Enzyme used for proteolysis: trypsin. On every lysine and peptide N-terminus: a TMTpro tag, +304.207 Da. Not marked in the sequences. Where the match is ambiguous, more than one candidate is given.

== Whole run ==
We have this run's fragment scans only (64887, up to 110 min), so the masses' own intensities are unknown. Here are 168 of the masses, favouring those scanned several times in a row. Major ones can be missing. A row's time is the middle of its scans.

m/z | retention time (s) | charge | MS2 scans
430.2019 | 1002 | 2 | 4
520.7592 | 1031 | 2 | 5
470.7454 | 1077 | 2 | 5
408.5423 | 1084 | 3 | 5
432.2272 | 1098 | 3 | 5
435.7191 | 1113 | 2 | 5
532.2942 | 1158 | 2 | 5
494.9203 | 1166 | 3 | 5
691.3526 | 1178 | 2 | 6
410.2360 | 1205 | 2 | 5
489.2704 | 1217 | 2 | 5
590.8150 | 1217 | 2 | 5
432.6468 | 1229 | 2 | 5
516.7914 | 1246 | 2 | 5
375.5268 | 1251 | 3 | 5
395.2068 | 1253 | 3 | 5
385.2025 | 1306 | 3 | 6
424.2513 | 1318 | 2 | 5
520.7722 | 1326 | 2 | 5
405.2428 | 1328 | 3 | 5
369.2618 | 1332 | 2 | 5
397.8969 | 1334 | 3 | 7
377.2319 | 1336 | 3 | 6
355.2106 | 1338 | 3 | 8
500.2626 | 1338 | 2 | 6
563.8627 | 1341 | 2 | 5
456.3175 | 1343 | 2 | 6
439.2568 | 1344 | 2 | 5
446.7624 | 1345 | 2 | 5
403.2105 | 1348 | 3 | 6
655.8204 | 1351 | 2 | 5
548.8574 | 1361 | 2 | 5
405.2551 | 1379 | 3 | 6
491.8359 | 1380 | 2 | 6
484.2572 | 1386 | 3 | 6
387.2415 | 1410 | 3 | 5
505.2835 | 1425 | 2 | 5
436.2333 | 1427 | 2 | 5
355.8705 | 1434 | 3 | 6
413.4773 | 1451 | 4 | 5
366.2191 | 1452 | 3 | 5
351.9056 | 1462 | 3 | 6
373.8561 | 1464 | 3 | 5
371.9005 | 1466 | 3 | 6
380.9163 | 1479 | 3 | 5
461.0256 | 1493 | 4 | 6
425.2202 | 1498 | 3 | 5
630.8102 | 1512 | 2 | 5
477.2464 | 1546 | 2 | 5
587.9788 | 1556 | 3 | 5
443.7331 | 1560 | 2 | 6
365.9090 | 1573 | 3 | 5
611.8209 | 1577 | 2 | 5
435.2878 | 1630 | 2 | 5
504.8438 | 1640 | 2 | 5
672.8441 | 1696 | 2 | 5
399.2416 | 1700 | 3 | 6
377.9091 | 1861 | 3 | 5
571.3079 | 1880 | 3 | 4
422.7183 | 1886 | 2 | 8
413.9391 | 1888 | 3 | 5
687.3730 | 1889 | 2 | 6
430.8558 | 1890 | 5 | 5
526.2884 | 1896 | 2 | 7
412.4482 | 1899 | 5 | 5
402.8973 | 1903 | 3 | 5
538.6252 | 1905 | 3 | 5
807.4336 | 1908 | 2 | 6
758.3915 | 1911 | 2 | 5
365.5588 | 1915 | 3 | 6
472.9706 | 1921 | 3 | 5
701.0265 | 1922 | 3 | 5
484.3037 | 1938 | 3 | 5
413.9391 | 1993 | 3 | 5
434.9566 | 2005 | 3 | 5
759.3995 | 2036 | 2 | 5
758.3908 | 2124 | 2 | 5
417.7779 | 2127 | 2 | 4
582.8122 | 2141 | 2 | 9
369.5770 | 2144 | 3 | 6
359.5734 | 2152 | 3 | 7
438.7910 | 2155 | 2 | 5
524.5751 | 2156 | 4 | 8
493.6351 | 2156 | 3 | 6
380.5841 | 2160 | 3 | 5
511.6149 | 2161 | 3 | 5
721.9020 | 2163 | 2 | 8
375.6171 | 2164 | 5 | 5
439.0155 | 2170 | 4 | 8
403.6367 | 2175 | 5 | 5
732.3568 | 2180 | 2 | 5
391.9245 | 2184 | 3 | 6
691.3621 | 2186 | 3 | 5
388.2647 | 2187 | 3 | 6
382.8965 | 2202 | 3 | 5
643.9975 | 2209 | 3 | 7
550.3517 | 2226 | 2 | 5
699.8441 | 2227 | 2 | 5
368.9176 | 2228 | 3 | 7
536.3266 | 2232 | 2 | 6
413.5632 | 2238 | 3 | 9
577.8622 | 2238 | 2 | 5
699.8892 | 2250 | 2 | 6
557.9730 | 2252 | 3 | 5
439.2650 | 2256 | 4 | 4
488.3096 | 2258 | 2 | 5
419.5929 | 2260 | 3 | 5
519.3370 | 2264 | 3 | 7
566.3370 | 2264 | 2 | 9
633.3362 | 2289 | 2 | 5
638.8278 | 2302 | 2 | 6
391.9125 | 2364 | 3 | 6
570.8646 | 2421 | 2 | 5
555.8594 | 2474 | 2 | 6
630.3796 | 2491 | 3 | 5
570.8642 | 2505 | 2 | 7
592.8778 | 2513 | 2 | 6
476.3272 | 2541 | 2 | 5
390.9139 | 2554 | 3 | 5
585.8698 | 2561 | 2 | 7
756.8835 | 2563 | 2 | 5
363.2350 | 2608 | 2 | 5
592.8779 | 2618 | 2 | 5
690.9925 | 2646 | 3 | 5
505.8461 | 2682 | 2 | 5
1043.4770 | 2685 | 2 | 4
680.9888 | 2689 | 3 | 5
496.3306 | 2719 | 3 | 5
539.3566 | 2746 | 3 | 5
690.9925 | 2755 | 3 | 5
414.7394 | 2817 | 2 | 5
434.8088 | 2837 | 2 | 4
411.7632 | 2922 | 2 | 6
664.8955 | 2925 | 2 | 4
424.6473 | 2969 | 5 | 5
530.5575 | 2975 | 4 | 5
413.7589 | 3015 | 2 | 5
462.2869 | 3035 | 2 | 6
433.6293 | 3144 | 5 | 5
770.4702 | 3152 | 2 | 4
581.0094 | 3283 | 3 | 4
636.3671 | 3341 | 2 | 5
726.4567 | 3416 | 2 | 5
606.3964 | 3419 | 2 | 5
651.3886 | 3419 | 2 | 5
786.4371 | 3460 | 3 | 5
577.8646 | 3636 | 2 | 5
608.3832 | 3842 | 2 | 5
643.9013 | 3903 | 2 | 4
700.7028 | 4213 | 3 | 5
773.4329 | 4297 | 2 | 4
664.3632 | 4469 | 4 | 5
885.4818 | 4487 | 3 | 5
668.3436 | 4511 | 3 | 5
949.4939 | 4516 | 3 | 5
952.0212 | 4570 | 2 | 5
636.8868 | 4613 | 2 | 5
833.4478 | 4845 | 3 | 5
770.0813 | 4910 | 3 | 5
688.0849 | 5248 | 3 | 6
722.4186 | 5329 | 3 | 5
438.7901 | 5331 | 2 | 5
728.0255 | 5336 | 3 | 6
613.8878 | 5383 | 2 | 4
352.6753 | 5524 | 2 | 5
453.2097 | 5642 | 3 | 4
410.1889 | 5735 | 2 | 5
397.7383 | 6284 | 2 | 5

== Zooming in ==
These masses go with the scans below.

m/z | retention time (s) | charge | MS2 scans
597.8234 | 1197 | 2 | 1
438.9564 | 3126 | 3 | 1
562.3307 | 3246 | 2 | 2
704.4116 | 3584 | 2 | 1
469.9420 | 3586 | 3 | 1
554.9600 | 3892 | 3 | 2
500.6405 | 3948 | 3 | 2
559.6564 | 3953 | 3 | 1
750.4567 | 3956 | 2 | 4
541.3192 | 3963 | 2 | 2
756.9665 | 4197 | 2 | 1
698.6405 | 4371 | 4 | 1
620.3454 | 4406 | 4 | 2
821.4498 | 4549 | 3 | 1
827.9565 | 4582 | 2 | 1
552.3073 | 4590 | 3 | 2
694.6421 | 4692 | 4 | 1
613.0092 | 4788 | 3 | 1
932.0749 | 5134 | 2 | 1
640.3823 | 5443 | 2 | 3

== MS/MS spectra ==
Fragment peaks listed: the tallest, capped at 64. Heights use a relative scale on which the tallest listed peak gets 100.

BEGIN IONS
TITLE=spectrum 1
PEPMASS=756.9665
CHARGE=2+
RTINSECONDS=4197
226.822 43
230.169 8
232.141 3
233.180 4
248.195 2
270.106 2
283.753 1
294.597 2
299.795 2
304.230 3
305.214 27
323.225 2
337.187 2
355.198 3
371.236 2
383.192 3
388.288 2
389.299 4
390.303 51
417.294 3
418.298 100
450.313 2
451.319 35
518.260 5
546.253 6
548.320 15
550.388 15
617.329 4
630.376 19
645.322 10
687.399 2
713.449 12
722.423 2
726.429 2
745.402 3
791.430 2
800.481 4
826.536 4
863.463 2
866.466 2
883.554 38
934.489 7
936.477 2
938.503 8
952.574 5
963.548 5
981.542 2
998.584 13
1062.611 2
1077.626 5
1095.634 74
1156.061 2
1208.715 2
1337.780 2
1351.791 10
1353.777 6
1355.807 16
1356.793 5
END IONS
Matched peaks: internal PN[Deamidated]G (270.106), whole tag (305.214), internal PN[Deamidated]GL (383.192), a1 (390.303), b1 (418.298), y1 (451.319), internal PN[Deamidated]GLY (546.253), y7²⁺ (548.320), y2 (550.388), b3 (630.376), internal PN[Deamidated]GLYV (645.322), b4 (687.399), y3 (713.449), b5 (800.481), y4 (826.536), y5 (883.554), b6 (963.548), y6 (998.584), b7 (1062.611), y7 (1095.634)
Plausible peptides:
* IPN[Deamidated]GLYVK: very high

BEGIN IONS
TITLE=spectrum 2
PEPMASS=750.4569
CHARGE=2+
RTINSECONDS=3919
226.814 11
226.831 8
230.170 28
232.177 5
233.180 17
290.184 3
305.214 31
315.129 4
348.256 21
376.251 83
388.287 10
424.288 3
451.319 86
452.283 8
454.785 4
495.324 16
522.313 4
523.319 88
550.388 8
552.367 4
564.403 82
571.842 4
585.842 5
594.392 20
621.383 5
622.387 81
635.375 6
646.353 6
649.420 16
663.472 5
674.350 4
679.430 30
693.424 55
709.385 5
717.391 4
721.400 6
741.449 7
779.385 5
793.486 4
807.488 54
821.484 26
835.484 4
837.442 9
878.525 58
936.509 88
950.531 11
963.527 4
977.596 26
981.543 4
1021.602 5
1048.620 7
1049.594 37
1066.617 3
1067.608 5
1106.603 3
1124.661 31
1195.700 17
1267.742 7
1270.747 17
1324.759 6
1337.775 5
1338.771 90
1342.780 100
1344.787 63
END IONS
Matched peaks: whole tag (305.214), internal AGAD (315.129), a1 (348.256), b1 (376.251), y1 (451.319), a2 (495.324), b2 (523.319), y2 (564.403), a3 (594.392), b3 (622.387), y3 (679.430), b4 (693.424), precursor-H2O²⁺ (741.449), a6 (793.486), y5 (807.488), b6 (821.484), y6 (878.525), b7 (936.509), y7 (977.596), a8 (1021.602), b8 (1049.594), y8 (1124.661)
Plausible peptides:
* AFVAGADIK: very high
Likely co-fragmented peptide: FAGEQLVK [z=2] - y2 (550.388), y3 (663.472), b4 (709.385), b5 (837.442), b6 (950.531)

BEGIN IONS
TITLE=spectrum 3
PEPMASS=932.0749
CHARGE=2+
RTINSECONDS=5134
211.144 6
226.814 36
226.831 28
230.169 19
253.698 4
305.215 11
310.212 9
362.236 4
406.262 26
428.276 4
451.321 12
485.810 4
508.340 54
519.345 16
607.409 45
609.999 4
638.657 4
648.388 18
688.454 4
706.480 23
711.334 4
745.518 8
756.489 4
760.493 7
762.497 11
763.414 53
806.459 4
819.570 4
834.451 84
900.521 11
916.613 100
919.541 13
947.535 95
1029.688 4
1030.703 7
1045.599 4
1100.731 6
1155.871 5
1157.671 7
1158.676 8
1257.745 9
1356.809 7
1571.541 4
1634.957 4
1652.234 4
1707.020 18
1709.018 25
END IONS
Matched peaks: internal IP (211.144), whole tag (305.215), internal PLV (310.212), b1 (406.262), y1 (451.321), y2 (508.340), b2 (519.345), y3 (607.409), b3 (648.388), y4 (706.480), b4 (763.414), a5 (806.459), b5 (834.451), y6 (916.613), a6 (919.541), b6 (947.535), y7 (1029.688), y8 (1100.731), b8 (1157.671), b8 M+1 (1158.676)
Plausible peptides:
* TLEDAIPLVVGK: very high

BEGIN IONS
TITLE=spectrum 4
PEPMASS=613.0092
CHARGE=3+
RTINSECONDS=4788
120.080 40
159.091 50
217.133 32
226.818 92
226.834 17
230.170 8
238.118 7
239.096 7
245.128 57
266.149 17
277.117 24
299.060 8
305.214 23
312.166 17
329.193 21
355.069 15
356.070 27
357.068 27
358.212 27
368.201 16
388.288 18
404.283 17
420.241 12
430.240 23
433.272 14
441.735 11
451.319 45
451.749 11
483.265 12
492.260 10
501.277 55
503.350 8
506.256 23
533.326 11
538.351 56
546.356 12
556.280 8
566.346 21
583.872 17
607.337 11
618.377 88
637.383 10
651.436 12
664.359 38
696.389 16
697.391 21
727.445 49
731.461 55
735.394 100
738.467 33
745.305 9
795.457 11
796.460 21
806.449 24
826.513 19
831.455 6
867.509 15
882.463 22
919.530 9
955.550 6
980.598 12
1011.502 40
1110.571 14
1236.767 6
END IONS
Matched peaks: imm F (120.080), whole tag (305.214), y3-NH3 (312.166), y3 (329.193), y4 (430.240), y5-H2O (483.265), y5 (501.277), b3 (607.337), b4 (664.359), y7 (727.445), b5 (735.394), y8 (826.513), b6 (882.463), y9 (955.550), b7 (1011.502), b8 (1110.571)
Plausible peptides:
* NTSGAFEVLLATPGR: very high

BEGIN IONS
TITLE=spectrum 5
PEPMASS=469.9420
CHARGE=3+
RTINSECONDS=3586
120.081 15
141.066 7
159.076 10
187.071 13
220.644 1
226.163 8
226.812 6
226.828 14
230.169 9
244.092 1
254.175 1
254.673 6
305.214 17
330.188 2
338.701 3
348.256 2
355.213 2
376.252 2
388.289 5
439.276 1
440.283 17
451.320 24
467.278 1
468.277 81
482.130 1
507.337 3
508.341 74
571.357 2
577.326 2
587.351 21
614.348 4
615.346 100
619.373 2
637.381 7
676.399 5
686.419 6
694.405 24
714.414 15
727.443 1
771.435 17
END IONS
Matched peaks: imm F (120.081), internal GE-CO (159.076), internal GE (187.071), y1²⁺ (226.163), internal GEG (244.092), y2²⁺ (254.673), whole tag (305.214), y4-H2O²⁺ (338.701), a1 (440.283), y1 (451.320), b1 (468.277), y2 (508.341), a2 (587.351), b2 (615.346), y3-H2O (619.373), y3 (637.381), y4-H2O (676.399), a3 (686.419), y4 (694.405), b3 (714.414), b4 (771.435)
Plausible peptides:
* YFVGEGK: very high

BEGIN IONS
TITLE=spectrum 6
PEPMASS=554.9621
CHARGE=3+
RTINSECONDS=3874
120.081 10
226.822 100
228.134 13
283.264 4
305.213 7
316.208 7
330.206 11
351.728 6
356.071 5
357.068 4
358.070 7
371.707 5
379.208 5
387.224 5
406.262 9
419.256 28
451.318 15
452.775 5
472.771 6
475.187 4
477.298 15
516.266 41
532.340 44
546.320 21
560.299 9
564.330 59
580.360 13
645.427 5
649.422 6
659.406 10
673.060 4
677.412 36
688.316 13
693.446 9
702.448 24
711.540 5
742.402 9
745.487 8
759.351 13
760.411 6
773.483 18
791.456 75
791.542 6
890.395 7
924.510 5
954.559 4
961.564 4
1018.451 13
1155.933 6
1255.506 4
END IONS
Matched peaks: imm F (120.081), whole tag (305.213), y3 (379.208), b1 (419.256), y4 (516.266), b2 (532.340), b3 (645.427), y6 (688.316), b4 (702.448), a5 (745.487), y7 (759.351), b5 (773.483), y8 (890.395), y10 (1018.451)
Plausible peptides:
* NIIGAMAGN[Deamidated]HGFR: very high

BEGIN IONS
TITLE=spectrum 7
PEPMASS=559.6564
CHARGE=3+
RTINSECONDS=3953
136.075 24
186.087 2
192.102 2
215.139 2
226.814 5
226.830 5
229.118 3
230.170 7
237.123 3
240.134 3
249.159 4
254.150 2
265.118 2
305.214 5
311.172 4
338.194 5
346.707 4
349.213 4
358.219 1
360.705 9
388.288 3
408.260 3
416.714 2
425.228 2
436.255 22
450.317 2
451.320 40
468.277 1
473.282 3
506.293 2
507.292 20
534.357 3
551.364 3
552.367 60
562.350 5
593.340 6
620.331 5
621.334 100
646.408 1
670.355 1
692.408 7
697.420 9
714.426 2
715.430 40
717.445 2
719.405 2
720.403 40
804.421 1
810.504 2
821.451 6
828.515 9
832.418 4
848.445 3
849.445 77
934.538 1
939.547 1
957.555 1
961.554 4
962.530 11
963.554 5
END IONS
Matched peaks: imm Y (136.075), internal AN (186.087), internal VE (229.118), internal YT-CO (237.123), internal YT (265.118), whole tag (305.214), y3-H2O²⁺ (349.213), y3²⁺ (358.219), a1 (408.260), b1 (436.255), y1 (451.320), b2 (507.292), y2-H2O (534.357), y2 (552.367), a3 (593.340), b3 (621.334), a4 (692.408), y3-H2O (697.420), y3 (715.430), b4 (720.403), y4-H2O (810.504), a5 (821.451), y4 (828.515), b5-NH3 (832.418), b5 (849.445), a6 (934.538), y5-H2O (939.547), y5 (957.555), b6 (962.530)
Plausible peptides:
* MANVEIYTK: very high

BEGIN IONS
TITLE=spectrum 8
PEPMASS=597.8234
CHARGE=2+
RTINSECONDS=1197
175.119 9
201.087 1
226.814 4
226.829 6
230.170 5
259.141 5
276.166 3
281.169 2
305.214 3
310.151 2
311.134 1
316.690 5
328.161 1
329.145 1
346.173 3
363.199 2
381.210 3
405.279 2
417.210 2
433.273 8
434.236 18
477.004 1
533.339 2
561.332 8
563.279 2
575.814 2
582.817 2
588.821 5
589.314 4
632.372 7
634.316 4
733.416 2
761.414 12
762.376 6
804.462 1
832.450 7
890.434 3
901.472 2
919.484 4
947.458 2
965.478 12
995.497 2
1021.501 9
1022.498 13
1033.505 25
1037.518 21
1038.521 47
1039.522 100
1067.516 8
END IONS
Matched peaks: y1 (175.119), y2-NH3 (259.141), y2 (276.166), whole tag (305.214), internal QAE-H2O (311.134), internal QAE (329.145), y3-NH3 (346.173), y3 (363.199), a1 (405.279), y4-NH3 (417.210), b1 (433.273), y4 (434.236), a2 (533.339), b2 (561.332), y5 (563.279), precursor-H2O²⁺ (588.821), precursor-NH3²⁺ (589.314), b3 (632.372), y6 (634.316), a4 (733.416), b4 (761.414), y7 (762.376), b5 (832.450), b6-H2O (901.472), b6 (919.484)
Plausible peptides:
* QQAEASTR: very high

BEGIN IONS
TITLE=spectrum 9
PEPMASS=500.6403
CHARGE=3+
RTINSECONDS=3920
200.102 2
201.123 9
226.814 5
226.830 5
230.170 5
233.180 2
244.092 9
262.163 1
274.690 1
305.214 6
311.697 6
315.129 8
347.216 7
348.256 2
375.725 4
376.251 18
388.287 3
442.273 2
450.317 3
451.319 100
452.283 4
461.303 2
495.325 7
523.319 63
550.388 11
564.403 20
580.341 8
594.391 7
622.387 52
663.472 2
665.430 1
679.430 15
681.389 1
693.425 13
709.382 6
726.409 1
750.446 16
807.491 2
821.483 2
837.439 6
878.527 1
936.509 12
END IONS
Same neutral mass as scan 2, at another charge and at about the same time. Recurring here: scan 2's b4, b6, b7, y1, y2, y3, y5 and y6.
Matched peaks: internal AGA (200.102), internal GAD (244.092), whole tag (305.214), internal AGAD (315.129), a1 (348.256), b1 (376.251), y1 (451.319), a2 (495.325), b2 (523.319), y2 (564.403), a3 (594.391), b3 (622.387), a4 (665.430), y3 (679.430), b4 (693.425), b5 (750.446), y5 (807.491), b6 (821.483), y6 (878.527), b7 (936.509)
Plausible peptides:
* AFVAGADIK: very high

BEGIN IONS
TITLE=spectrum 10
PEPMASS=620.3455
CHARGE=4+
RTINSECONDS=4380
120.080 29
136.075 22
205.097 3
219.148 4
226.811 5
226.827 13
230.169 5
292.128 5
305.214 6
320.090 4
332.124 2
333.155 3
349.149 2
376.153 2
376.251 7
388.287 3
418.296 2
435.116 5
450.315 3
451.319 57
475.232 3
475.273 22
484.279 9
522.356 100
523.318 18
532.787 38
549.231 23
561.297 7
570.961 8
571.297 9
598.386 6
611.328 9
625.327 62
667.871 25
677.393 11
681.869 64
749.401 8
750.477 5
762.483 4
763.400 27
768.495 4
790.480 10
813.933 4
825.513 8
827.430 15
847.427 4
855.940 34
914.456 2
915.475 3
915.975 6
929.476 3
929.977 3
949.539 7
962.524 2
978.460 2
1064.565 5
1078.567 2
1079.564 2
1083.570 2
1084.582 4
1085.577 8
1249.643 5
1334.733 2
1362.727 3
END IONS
Matched peaks: imm F (120.080), imm Y (136.075), internal GF (205.097), internal YQ (292.128), whole tag (305.214), internal QGF (333.155), internal YQG (349.149), y1 (451.319), b5²⁺ (475.273), y2 (522.356), b6²⁺ (532.787), b7²⁺ (561.297), b8²⁺ (625.327), b9²⁺ (681.869), y4-H2O (750.477), b10²⁺ (763.400), y4 (768.495), y5 (825.513), b11²⁺ (827.430), b12-NH3²⁺ (847.427), b12²⁺ (855.940), b13²⁺ (929.476), b13²⁺ M+1 (929.977), b5 (949.539), b6 (1064.565), b8 (1249.643), a9 (1334.733), b9 (1362.727)
Plausible peptides:
* RYPLDN[Deamidated]GQLYQGFVAK: very high

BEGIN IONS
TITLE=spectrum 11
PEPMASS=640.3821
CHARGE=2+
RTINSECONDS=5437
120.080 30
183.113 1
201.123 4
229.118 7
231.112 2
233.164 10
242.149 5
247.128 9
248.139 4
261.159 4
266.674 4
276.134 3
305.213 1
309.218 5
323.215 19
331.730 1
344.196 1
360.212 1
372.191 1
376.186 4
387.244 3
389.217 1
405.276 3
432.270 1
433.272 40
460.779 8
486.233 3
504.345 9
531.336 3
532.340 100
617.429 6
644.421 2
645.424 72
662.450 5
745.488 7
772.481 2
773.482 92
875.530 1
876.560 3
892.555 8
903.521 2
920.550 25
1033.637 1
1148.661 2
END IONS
Matched peaks: imm F (120.080), y2-H2O (229.118), internal FI-CO (233.164), internal IQ (242.149), y2 (247.128), internal QF-CO (248.139), internal FI (261.159), internal QF (276.134), whole tag (305.213), y3 (360.212), internal FID (376.186), internal IQF (389.217), a1 (405.276), b1 (433.272), a2 (504.345), b2 (532.340), a3 (617.429), b3 (645.424), a4 (745.488), b4 (773.482), a5 (892.555), b5-NH3 (903.521), b5 (920.550), b6 (1033.637), b7 (1148.661)
Plausible peptides:
* QVIQFIDL: very high

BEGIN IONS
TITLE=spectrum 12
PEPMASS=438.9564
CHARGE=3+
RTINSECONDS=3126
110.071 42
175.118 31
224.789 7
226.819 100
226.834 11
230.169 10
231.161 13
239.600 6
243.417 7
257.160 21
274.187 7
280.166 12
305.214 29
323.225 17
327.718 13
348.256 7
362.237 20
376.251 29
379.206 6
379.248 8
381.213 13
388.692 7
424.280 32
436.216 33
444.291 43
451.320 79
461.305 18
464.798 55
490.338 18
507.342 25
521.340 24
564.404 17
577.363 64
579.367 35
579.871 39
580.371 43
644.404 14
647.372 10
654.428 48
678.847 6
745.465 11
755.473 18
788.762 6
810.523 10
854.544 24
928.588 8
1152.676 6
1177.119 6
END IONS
Matched peaks: y1 (175.118), b1²⁺ (231.161), y2-NH3 (257.160), y2 (274.187), whole tag (305.214), y6²⁺ (327.718), y4 (444.291), b6²⁺ (464.798), b7²⁺ (521.340), b3-NH3 (644.404), y6 (654.428), y7 (755.473), y8 (854.544), b6 (928.588)
Plausible peptides:
* RVTPIGIVR: very high

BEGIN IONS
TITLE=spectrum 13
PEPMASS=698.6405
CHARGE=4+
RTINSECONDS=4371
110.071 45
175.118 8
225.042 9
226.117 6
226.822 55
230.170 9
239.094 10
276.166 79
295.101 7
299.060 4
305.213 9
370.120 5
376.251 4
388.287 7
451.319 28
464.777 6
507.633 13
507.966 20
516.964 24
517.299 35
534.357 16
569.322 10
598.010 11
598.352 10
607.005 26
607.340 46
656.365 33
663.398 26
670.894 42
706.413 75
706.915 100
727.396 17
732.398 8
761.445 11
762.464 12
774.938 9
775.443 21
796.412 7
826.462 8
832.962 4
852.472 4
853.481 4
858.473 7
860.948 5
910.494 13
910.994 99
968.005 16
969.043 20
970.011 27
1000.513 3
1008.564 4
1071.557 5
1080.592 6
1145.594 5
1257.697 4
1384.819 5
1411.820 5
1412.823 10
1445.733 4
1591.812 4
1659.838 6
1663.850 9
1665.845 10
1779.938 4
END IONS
Matched peaks: imm H (110.071), internal PGA (226.117), whole tag (305.213), y1 (451.319), b6²⁺ (464.777), b12³⁺ (516.964), b12³⁺ M+1 (517.299), y2-CH4SO (534.357), y2 (598.352), b15³⁺ (607.005), b15³⁺ M+1 (607.340), y3-CH4SO (663.398), b10²⁺ (670.894), b11²⁺ (706.413), b11²⁺ M+1 (706.915), y3 (727.396), y4-CH4SO (762.464), b12²⁺ (774.938), y4 (826.462), y7-CH4SO (1080.592), b11 (1411.820)
Plausible peptides:
* LRPGAELLEGAHVGNFVEM[Oxidation]K: high

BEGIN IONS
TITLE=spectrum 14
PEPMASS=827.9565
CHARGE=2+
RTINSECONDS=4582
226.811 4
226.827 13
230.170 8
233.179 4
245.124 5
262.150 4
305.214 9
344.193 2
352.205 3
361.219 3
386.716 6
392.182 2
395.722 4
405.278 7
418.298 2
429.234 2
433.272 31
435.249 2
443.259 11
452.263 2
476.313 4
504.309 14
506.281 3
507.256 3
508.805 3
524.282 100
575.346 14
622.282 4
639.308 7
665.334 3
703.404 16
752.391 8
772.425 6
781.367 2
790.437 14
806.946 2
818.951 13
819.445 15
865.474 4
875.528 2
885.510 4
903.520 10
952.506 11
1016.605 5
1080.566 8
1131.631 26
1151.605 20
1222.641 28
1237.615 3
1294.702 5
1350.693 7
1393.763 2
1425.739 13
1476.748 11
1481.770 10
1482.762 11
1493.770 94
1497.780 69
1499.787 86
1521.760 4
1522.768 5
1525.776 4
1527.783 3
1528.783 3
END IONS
Matched peaks: y2-NH3 (245.124), y2 (262.150), whole tag (305.214), y3-NH3 (344.193), y3 (361.219), internal LDY (392.182), a1 (405.278), internal SILD (429.234), b1 (433.272), a2 (476.313), b2 (504.309), y4-NH3 (507.256), y4 (524.282), b3 (575.346), y5-NH3 (622.282), y5 (639.308), b4 (703.404), y6 (752.391), b5-H2O (772.425), b5 (790.437), precursor-H2O²⁺ (818.951), precursor-NH3²⁺ (819.445), y7 (865.474), a6 (875.528), b6-H2O (885.510), b6 (903.520), y8 (952.506), b7 (1016.605), y9 (1080.566), b8 (1131.631), y10 (1151.605), y11 (1222.641), b9 (1294.702), b10 (1393.763)
Plausible peptides:
* QAAQSILDYVSR: very high

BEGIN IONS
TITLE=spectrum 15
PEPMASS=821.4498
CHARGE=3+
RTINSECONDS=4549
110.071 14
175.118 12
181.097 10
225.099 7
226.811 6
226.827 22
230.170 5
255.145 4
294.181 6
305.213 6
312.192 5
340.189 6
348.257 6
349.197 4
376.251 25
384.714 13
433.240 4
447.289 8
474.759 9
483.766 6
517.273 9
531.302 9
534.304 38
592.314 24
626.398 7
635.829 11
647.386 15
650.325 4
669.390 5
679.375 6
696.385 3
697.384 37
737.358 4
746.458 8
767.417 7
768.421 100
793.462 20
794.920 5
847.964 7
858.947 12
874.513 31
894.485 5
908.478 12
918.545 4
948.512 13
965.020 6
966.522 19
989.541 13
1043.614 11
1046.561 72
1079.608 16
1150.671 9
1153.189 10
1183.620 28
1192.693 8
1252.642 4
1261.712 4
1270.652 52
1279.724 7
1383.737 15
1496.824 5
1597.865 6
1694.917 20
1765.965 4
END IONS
Matched peaks: imm H (110.071), y1 (175.118), internal SH (225.099), internal PTL-H2O (294.181), whole tag (305.213), internal PTL (312.192), a1 (348.257), b1 (376.251), b2 (447.289), y4-NH3 (517.273), y4 (534.304), y10²⁺ (592.314), y11²⁺ (635.829), y5 (647.386), a4 (669.390), b4-H2O (679.375), b4 (697.384), y6 (746.458), b5 (768.421), b13²⁺ (794.920), y15²⁺ (847.964), b14²⁺ (858.947), y7 (874.513), b15²⁺ (908.478), b7-H2O (948.512), b16²⁺ (965.020), b7 (966.522), y8 (989.541), y9 (1046.561), b8 (1079.608), y10 (1183.620), b9 (1192.693), y11-H2O (1252.642), b10-H2O (1261.712), y11 (1270.652), b10 (1279.724), y12 (1383.737), y13 (1496.824), y14 (1597.865), y15 (1694.917), y16 (1765.965)
Plausible peptides:
* AASYAPTLISHGDQVLPYVR: very high

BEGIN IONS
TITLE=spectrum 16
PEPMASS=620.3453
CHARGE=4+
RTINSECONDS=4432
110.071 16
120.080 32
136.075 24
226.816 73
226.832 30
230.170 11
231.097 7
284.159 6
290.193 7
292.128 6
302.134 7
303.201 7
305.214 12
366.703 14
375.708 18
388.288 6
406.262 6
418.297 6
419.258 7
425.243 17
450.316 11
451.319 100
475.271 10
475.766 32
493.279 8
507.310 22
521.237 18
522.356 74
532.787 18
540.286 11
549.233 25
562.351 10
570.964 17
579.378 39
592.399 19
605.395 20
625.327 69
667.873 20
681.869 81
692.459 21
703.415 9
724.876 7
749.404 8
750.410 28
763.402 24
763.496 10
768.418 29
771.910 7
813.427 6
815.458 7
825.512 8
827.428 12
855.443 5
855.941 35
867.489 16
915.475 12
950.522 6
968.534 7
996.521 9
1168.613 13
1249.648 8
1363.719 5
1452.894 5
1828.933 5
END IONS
The same precursor as scan 10. The peaks in common include that scan's b8²⁺, b9²⁺, b10²⁺, b11²⁺, b12²⁺, y1, y2 and y5.
Matched peaks: imm F (120.080), imm Y (136.075), internal YQ (292.128), whole tag (305.214), y1 (451.319), b5²⁺ (475.271), y2 (522.356), b6²⁺ (532.787), b8²⁺ (625.327), b9²⁺ (681.869), b3-H2O (703.415), b10²⁺ (763.402), y5 (825.512), b11²⁺ (827.428), b12²⁺ (855.941), b8 (1249.648)
Plausible peptides:
* RYPLDN[Deamidated]GQLYQGFVAK: high

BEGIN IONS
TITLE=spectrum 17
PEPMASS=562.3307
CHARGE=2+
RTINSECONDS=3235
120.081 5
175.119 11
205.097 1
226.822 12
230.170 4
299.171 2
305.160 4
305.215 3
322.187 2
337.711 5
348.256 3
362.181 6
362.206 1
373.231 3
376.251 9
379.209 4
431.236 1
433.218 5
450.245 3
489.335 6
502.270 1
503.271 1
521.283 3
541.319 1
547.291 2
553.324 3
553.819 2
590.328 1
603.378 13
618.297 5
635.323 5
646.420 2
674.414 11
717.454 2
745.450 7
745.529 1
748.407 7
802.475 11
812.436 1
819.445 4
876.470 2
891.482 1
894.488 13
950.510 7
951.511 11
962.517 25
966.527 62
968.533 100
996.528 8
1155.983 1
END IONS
Matched peaks: imm F (120.081), y1 (175.119), internal LNA (299.171), y2-NH3 (305.160), whole tag (305.215), y2 (322.187), a1 (348.256), y3-NH3 (362.181), b1 (376.251), y3 (379.209), y4-NH3 (433.218), y4 (450.245), b2 (489.335), y5 (521.283), precursor-H2O²⁺ (553.324), precursor-NH3²⁺ (553.819), b3 (603.378), y6-NH3 (618.297), y6 (635.323), a4 (646.420), b4 (674.414), a5 (717.454), b5 (745.450), y7 (748.407), b6 (802.475)
Plausible peptides:
* ALNAAGFR: very high

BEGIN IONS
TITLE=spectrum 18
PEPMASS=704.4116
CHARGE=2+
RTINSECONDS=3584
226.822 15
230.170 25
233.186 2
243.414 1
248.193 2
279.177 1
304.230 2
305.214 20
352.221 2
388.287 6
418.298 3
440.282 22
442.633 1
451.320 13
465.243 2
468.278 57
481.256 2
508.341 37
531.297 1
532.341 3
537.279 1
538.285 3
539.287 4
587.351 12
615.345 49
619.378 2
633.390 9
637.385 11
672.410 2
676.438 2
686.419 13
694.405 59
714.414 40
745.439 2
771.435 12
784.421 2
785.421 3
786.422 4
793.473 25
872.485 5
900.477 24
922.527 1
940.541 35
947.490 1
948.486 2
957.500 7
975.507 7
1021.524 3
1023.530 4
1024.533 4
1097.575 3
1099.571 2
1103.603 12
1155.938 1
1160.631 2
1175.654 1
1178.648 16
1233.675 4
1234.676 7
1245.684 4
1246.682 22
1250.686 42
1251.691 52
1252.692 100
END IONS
Same neutral mass as scan 5, at another charge and at about the same time. Recurring here: scan 5's b1, b2, b3, b4, y1, y2, y3 and y4.
Matched peaks: whole tag (305.214), a1 (440.282), y1 (451.320), b1 (468.278), y2 (508.341), a2 (587.351), b2 (615.345), y3-H2O (619.378), y3 (637.385), a3 (686.419), y4 (694.405), b3 (714.414), b4 (771.435), y5 (793.473), a5 (872.485), b5 (900.477), y6-H2O (922.527), y6 (940.541), b6 (957.500)
Plausible peptides:
* YFVGEGK: very high

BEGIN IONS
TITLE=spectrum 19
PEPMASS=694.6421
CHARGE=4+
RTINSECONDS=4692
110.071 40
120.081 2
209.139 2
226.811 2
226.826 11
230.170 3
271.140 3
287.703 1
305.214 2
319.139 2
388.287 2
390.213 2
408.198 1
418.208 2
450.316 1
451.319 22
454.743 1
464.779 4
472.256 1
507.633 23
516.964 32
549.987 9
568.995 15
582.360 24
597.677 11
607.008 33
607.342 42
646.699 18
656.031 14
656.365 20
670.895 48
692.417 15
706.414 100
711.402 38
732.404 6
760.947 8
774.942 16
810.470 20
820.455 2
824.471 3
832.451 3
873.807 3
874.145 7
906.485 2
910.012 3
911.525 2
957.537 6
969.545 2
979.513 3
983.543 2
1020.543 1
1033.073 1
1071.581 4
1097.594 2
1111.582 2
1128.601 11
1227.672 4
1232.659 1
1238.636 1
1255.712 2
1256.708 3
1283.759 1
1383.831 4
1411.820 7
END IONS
Against scan 13, the neutral mass is about 15.99 Da lighter. Shared peaks include that scan's b6²⁺, b10²⁺, b11, b11²⁺, b12²⁺, b12³⁺, b15³⁺ and y1. Moved by the same mass: that scan's y2 to 582.360, y3 to 711.402, y4 to 810.470.
Matched peaks: imm H (110.071), imm F (120.081), internal VGN (271.140), b2²⁺ (287.703), whole tag (305.214), internal GNF (319.139), internal HVGN (408.198), internal VGNF (418.208), y1 (451.319), b6²⁺ (464.779), b12³⁺ (516.964), b13³⁺ (549.987), b14³⁺ (568.995), y2 (582.360), b15³⁺ (607.008), b15³⁺ M+1 (607.342), b16³⁺ (656.031), b16³⁺ M+1 (656.365), b10²⁺ (670.895), b11²⁺ (706.414), y3 (711.402), b12²⁺ (774.942), y4 (810.470), b13²⁺ (824.471), b15²⁺ (910.012), b6-NH3 (911.525), y5 (957.537), b16²⁺ (983.543), b17²⁺ (1033.073), y6 (1071.581), b18²⁺ (1097.594), y7-NH3 (1111.582), y7 (1128.601), y8 (1227.672), b9 (1283.759), a11 (1383.831), b11 (1411.820)
Plausible peptides:
* LRPGAELLEGAHVGNFVEMK: very high

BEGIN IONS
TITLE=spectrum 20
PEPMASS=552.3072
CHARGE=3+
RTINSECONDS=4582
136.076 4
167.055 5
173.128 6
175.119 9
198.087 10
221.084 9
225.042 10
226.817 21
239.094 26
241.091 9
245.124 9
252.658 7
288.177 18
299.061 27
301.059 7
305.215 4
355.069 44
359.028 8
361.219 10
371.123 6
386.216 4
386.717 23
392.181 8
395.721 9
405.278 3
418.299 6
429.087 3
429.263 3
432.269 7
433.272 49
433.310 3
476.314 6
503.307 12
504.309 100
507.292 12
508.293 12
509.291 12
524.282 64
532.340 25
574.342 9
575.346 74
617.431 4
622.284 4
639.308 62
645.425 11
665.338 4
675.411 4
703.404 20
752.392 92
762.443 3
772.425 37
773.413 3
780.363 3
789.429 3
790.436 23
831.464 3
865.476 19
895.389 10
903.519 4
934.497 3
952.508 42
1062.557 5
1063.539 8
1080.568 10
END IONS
Same neutral mass as scan 14, at another charge and at about the same time. The peaks in common include scan 14's b6, y3, y4, y5, y6, y7, y8 and y9.
Matched peaks: imm Y (136.076), y1 (175.119), y2-NH3 (245.124), whole tag (305.215), y3 (361.219), internal LDY (392.181), a1 (405.278), b1 (433.272), a2 (476.314), b2 (504.309), y4 (524.282), b3 (575.346), y5-NH3 (622.284), y5 (639.308), a4 (675.411), b4 (703.404), y6 (752.392), a5 (762.443), b5-H2O (772.425), b5-NH3 (773.413), b5 (790.436), y7 (865.476), b6 (903.519), y8-H2O (934.497), y8 (952.508), y9-H2O (1062.557), y9-NH3 (1063.539), y9 (1080.568)
Plausible peptides:
* QAAQSILDYVSR: very high

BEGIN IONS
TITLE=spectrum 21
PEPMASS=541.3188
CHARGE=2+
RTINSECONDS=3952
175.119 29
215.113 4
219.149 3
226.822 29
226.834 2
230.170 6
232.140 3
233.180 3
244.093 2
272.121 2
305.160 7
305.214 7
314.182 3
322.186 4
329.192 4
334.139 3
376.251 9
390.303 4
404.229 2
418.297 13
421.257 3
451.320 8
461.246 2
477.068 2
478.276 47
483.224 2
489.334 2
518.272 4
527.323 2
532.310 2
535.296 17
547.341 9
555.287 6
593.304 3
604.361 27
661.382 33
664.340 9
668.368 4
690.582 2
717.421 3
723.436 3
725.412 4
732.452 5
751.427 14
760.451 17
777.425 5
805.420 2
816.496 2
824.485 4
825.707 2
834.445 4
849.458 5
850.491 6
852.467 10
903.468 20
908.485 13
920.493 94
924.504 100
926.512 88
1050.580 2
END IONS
Matched peaks: y1 (175.119), y2-NH3 (215.113), y2 (232.140), whole tag (305.214), y3-NH3 (314.182), internal ADF (334.139), a1 (390.303), b1 (418.297), y4-NH3 (461.246), y4 (478.276), b2 (489.334), precursor-H2O²⁺ (532.310), y5 (593.304), b3 (604.361), y6 (664.340), a4 (723.436), b4 (751.427), b5 (850.491)
Plausible peptides:
* LADFVGR: very high

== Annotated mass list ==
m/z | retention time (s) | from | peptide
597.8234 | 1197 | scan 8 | QQAEASTR
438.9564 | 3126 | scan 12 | RVTPIGIVR
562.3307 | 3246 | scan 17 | ALNAAGFR
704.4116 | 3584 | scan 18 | YFVGEGK
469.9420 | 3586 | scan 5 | YFVGEGK
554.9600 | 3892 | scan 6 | NIIGAMAGN[Deamidated]HGFR
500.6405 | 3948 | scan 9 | AFVAGADIK
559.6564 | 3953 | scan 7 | MANVEIYTK
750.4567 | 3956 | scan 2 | AFVAGADIK
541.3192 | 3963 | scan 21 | LADFVGR
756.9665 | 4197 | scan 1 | IPN[Deamidated]GLYVK
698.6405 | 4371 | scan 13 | LRPGAELLEGAHVGNFVEM[Oxidation]K
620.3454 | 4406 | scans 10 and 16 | RYPLDN[Deamidated]GQLYQGFVAK
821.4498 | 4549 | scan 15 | AASYAPTLISHGDQVLPYVR
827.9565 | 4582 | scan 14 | QAAQSILDYVSR
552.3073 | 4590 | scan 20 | QAAQSILDYVSR
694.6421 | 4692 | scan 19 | LRPGAELLEGAHVGNFVEMK
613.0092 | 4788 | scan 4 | NTSGAFEVLLATPGR
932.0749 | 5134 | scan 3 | TLEDAIPLVVGK
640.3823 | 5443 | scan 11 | QVIQFIDL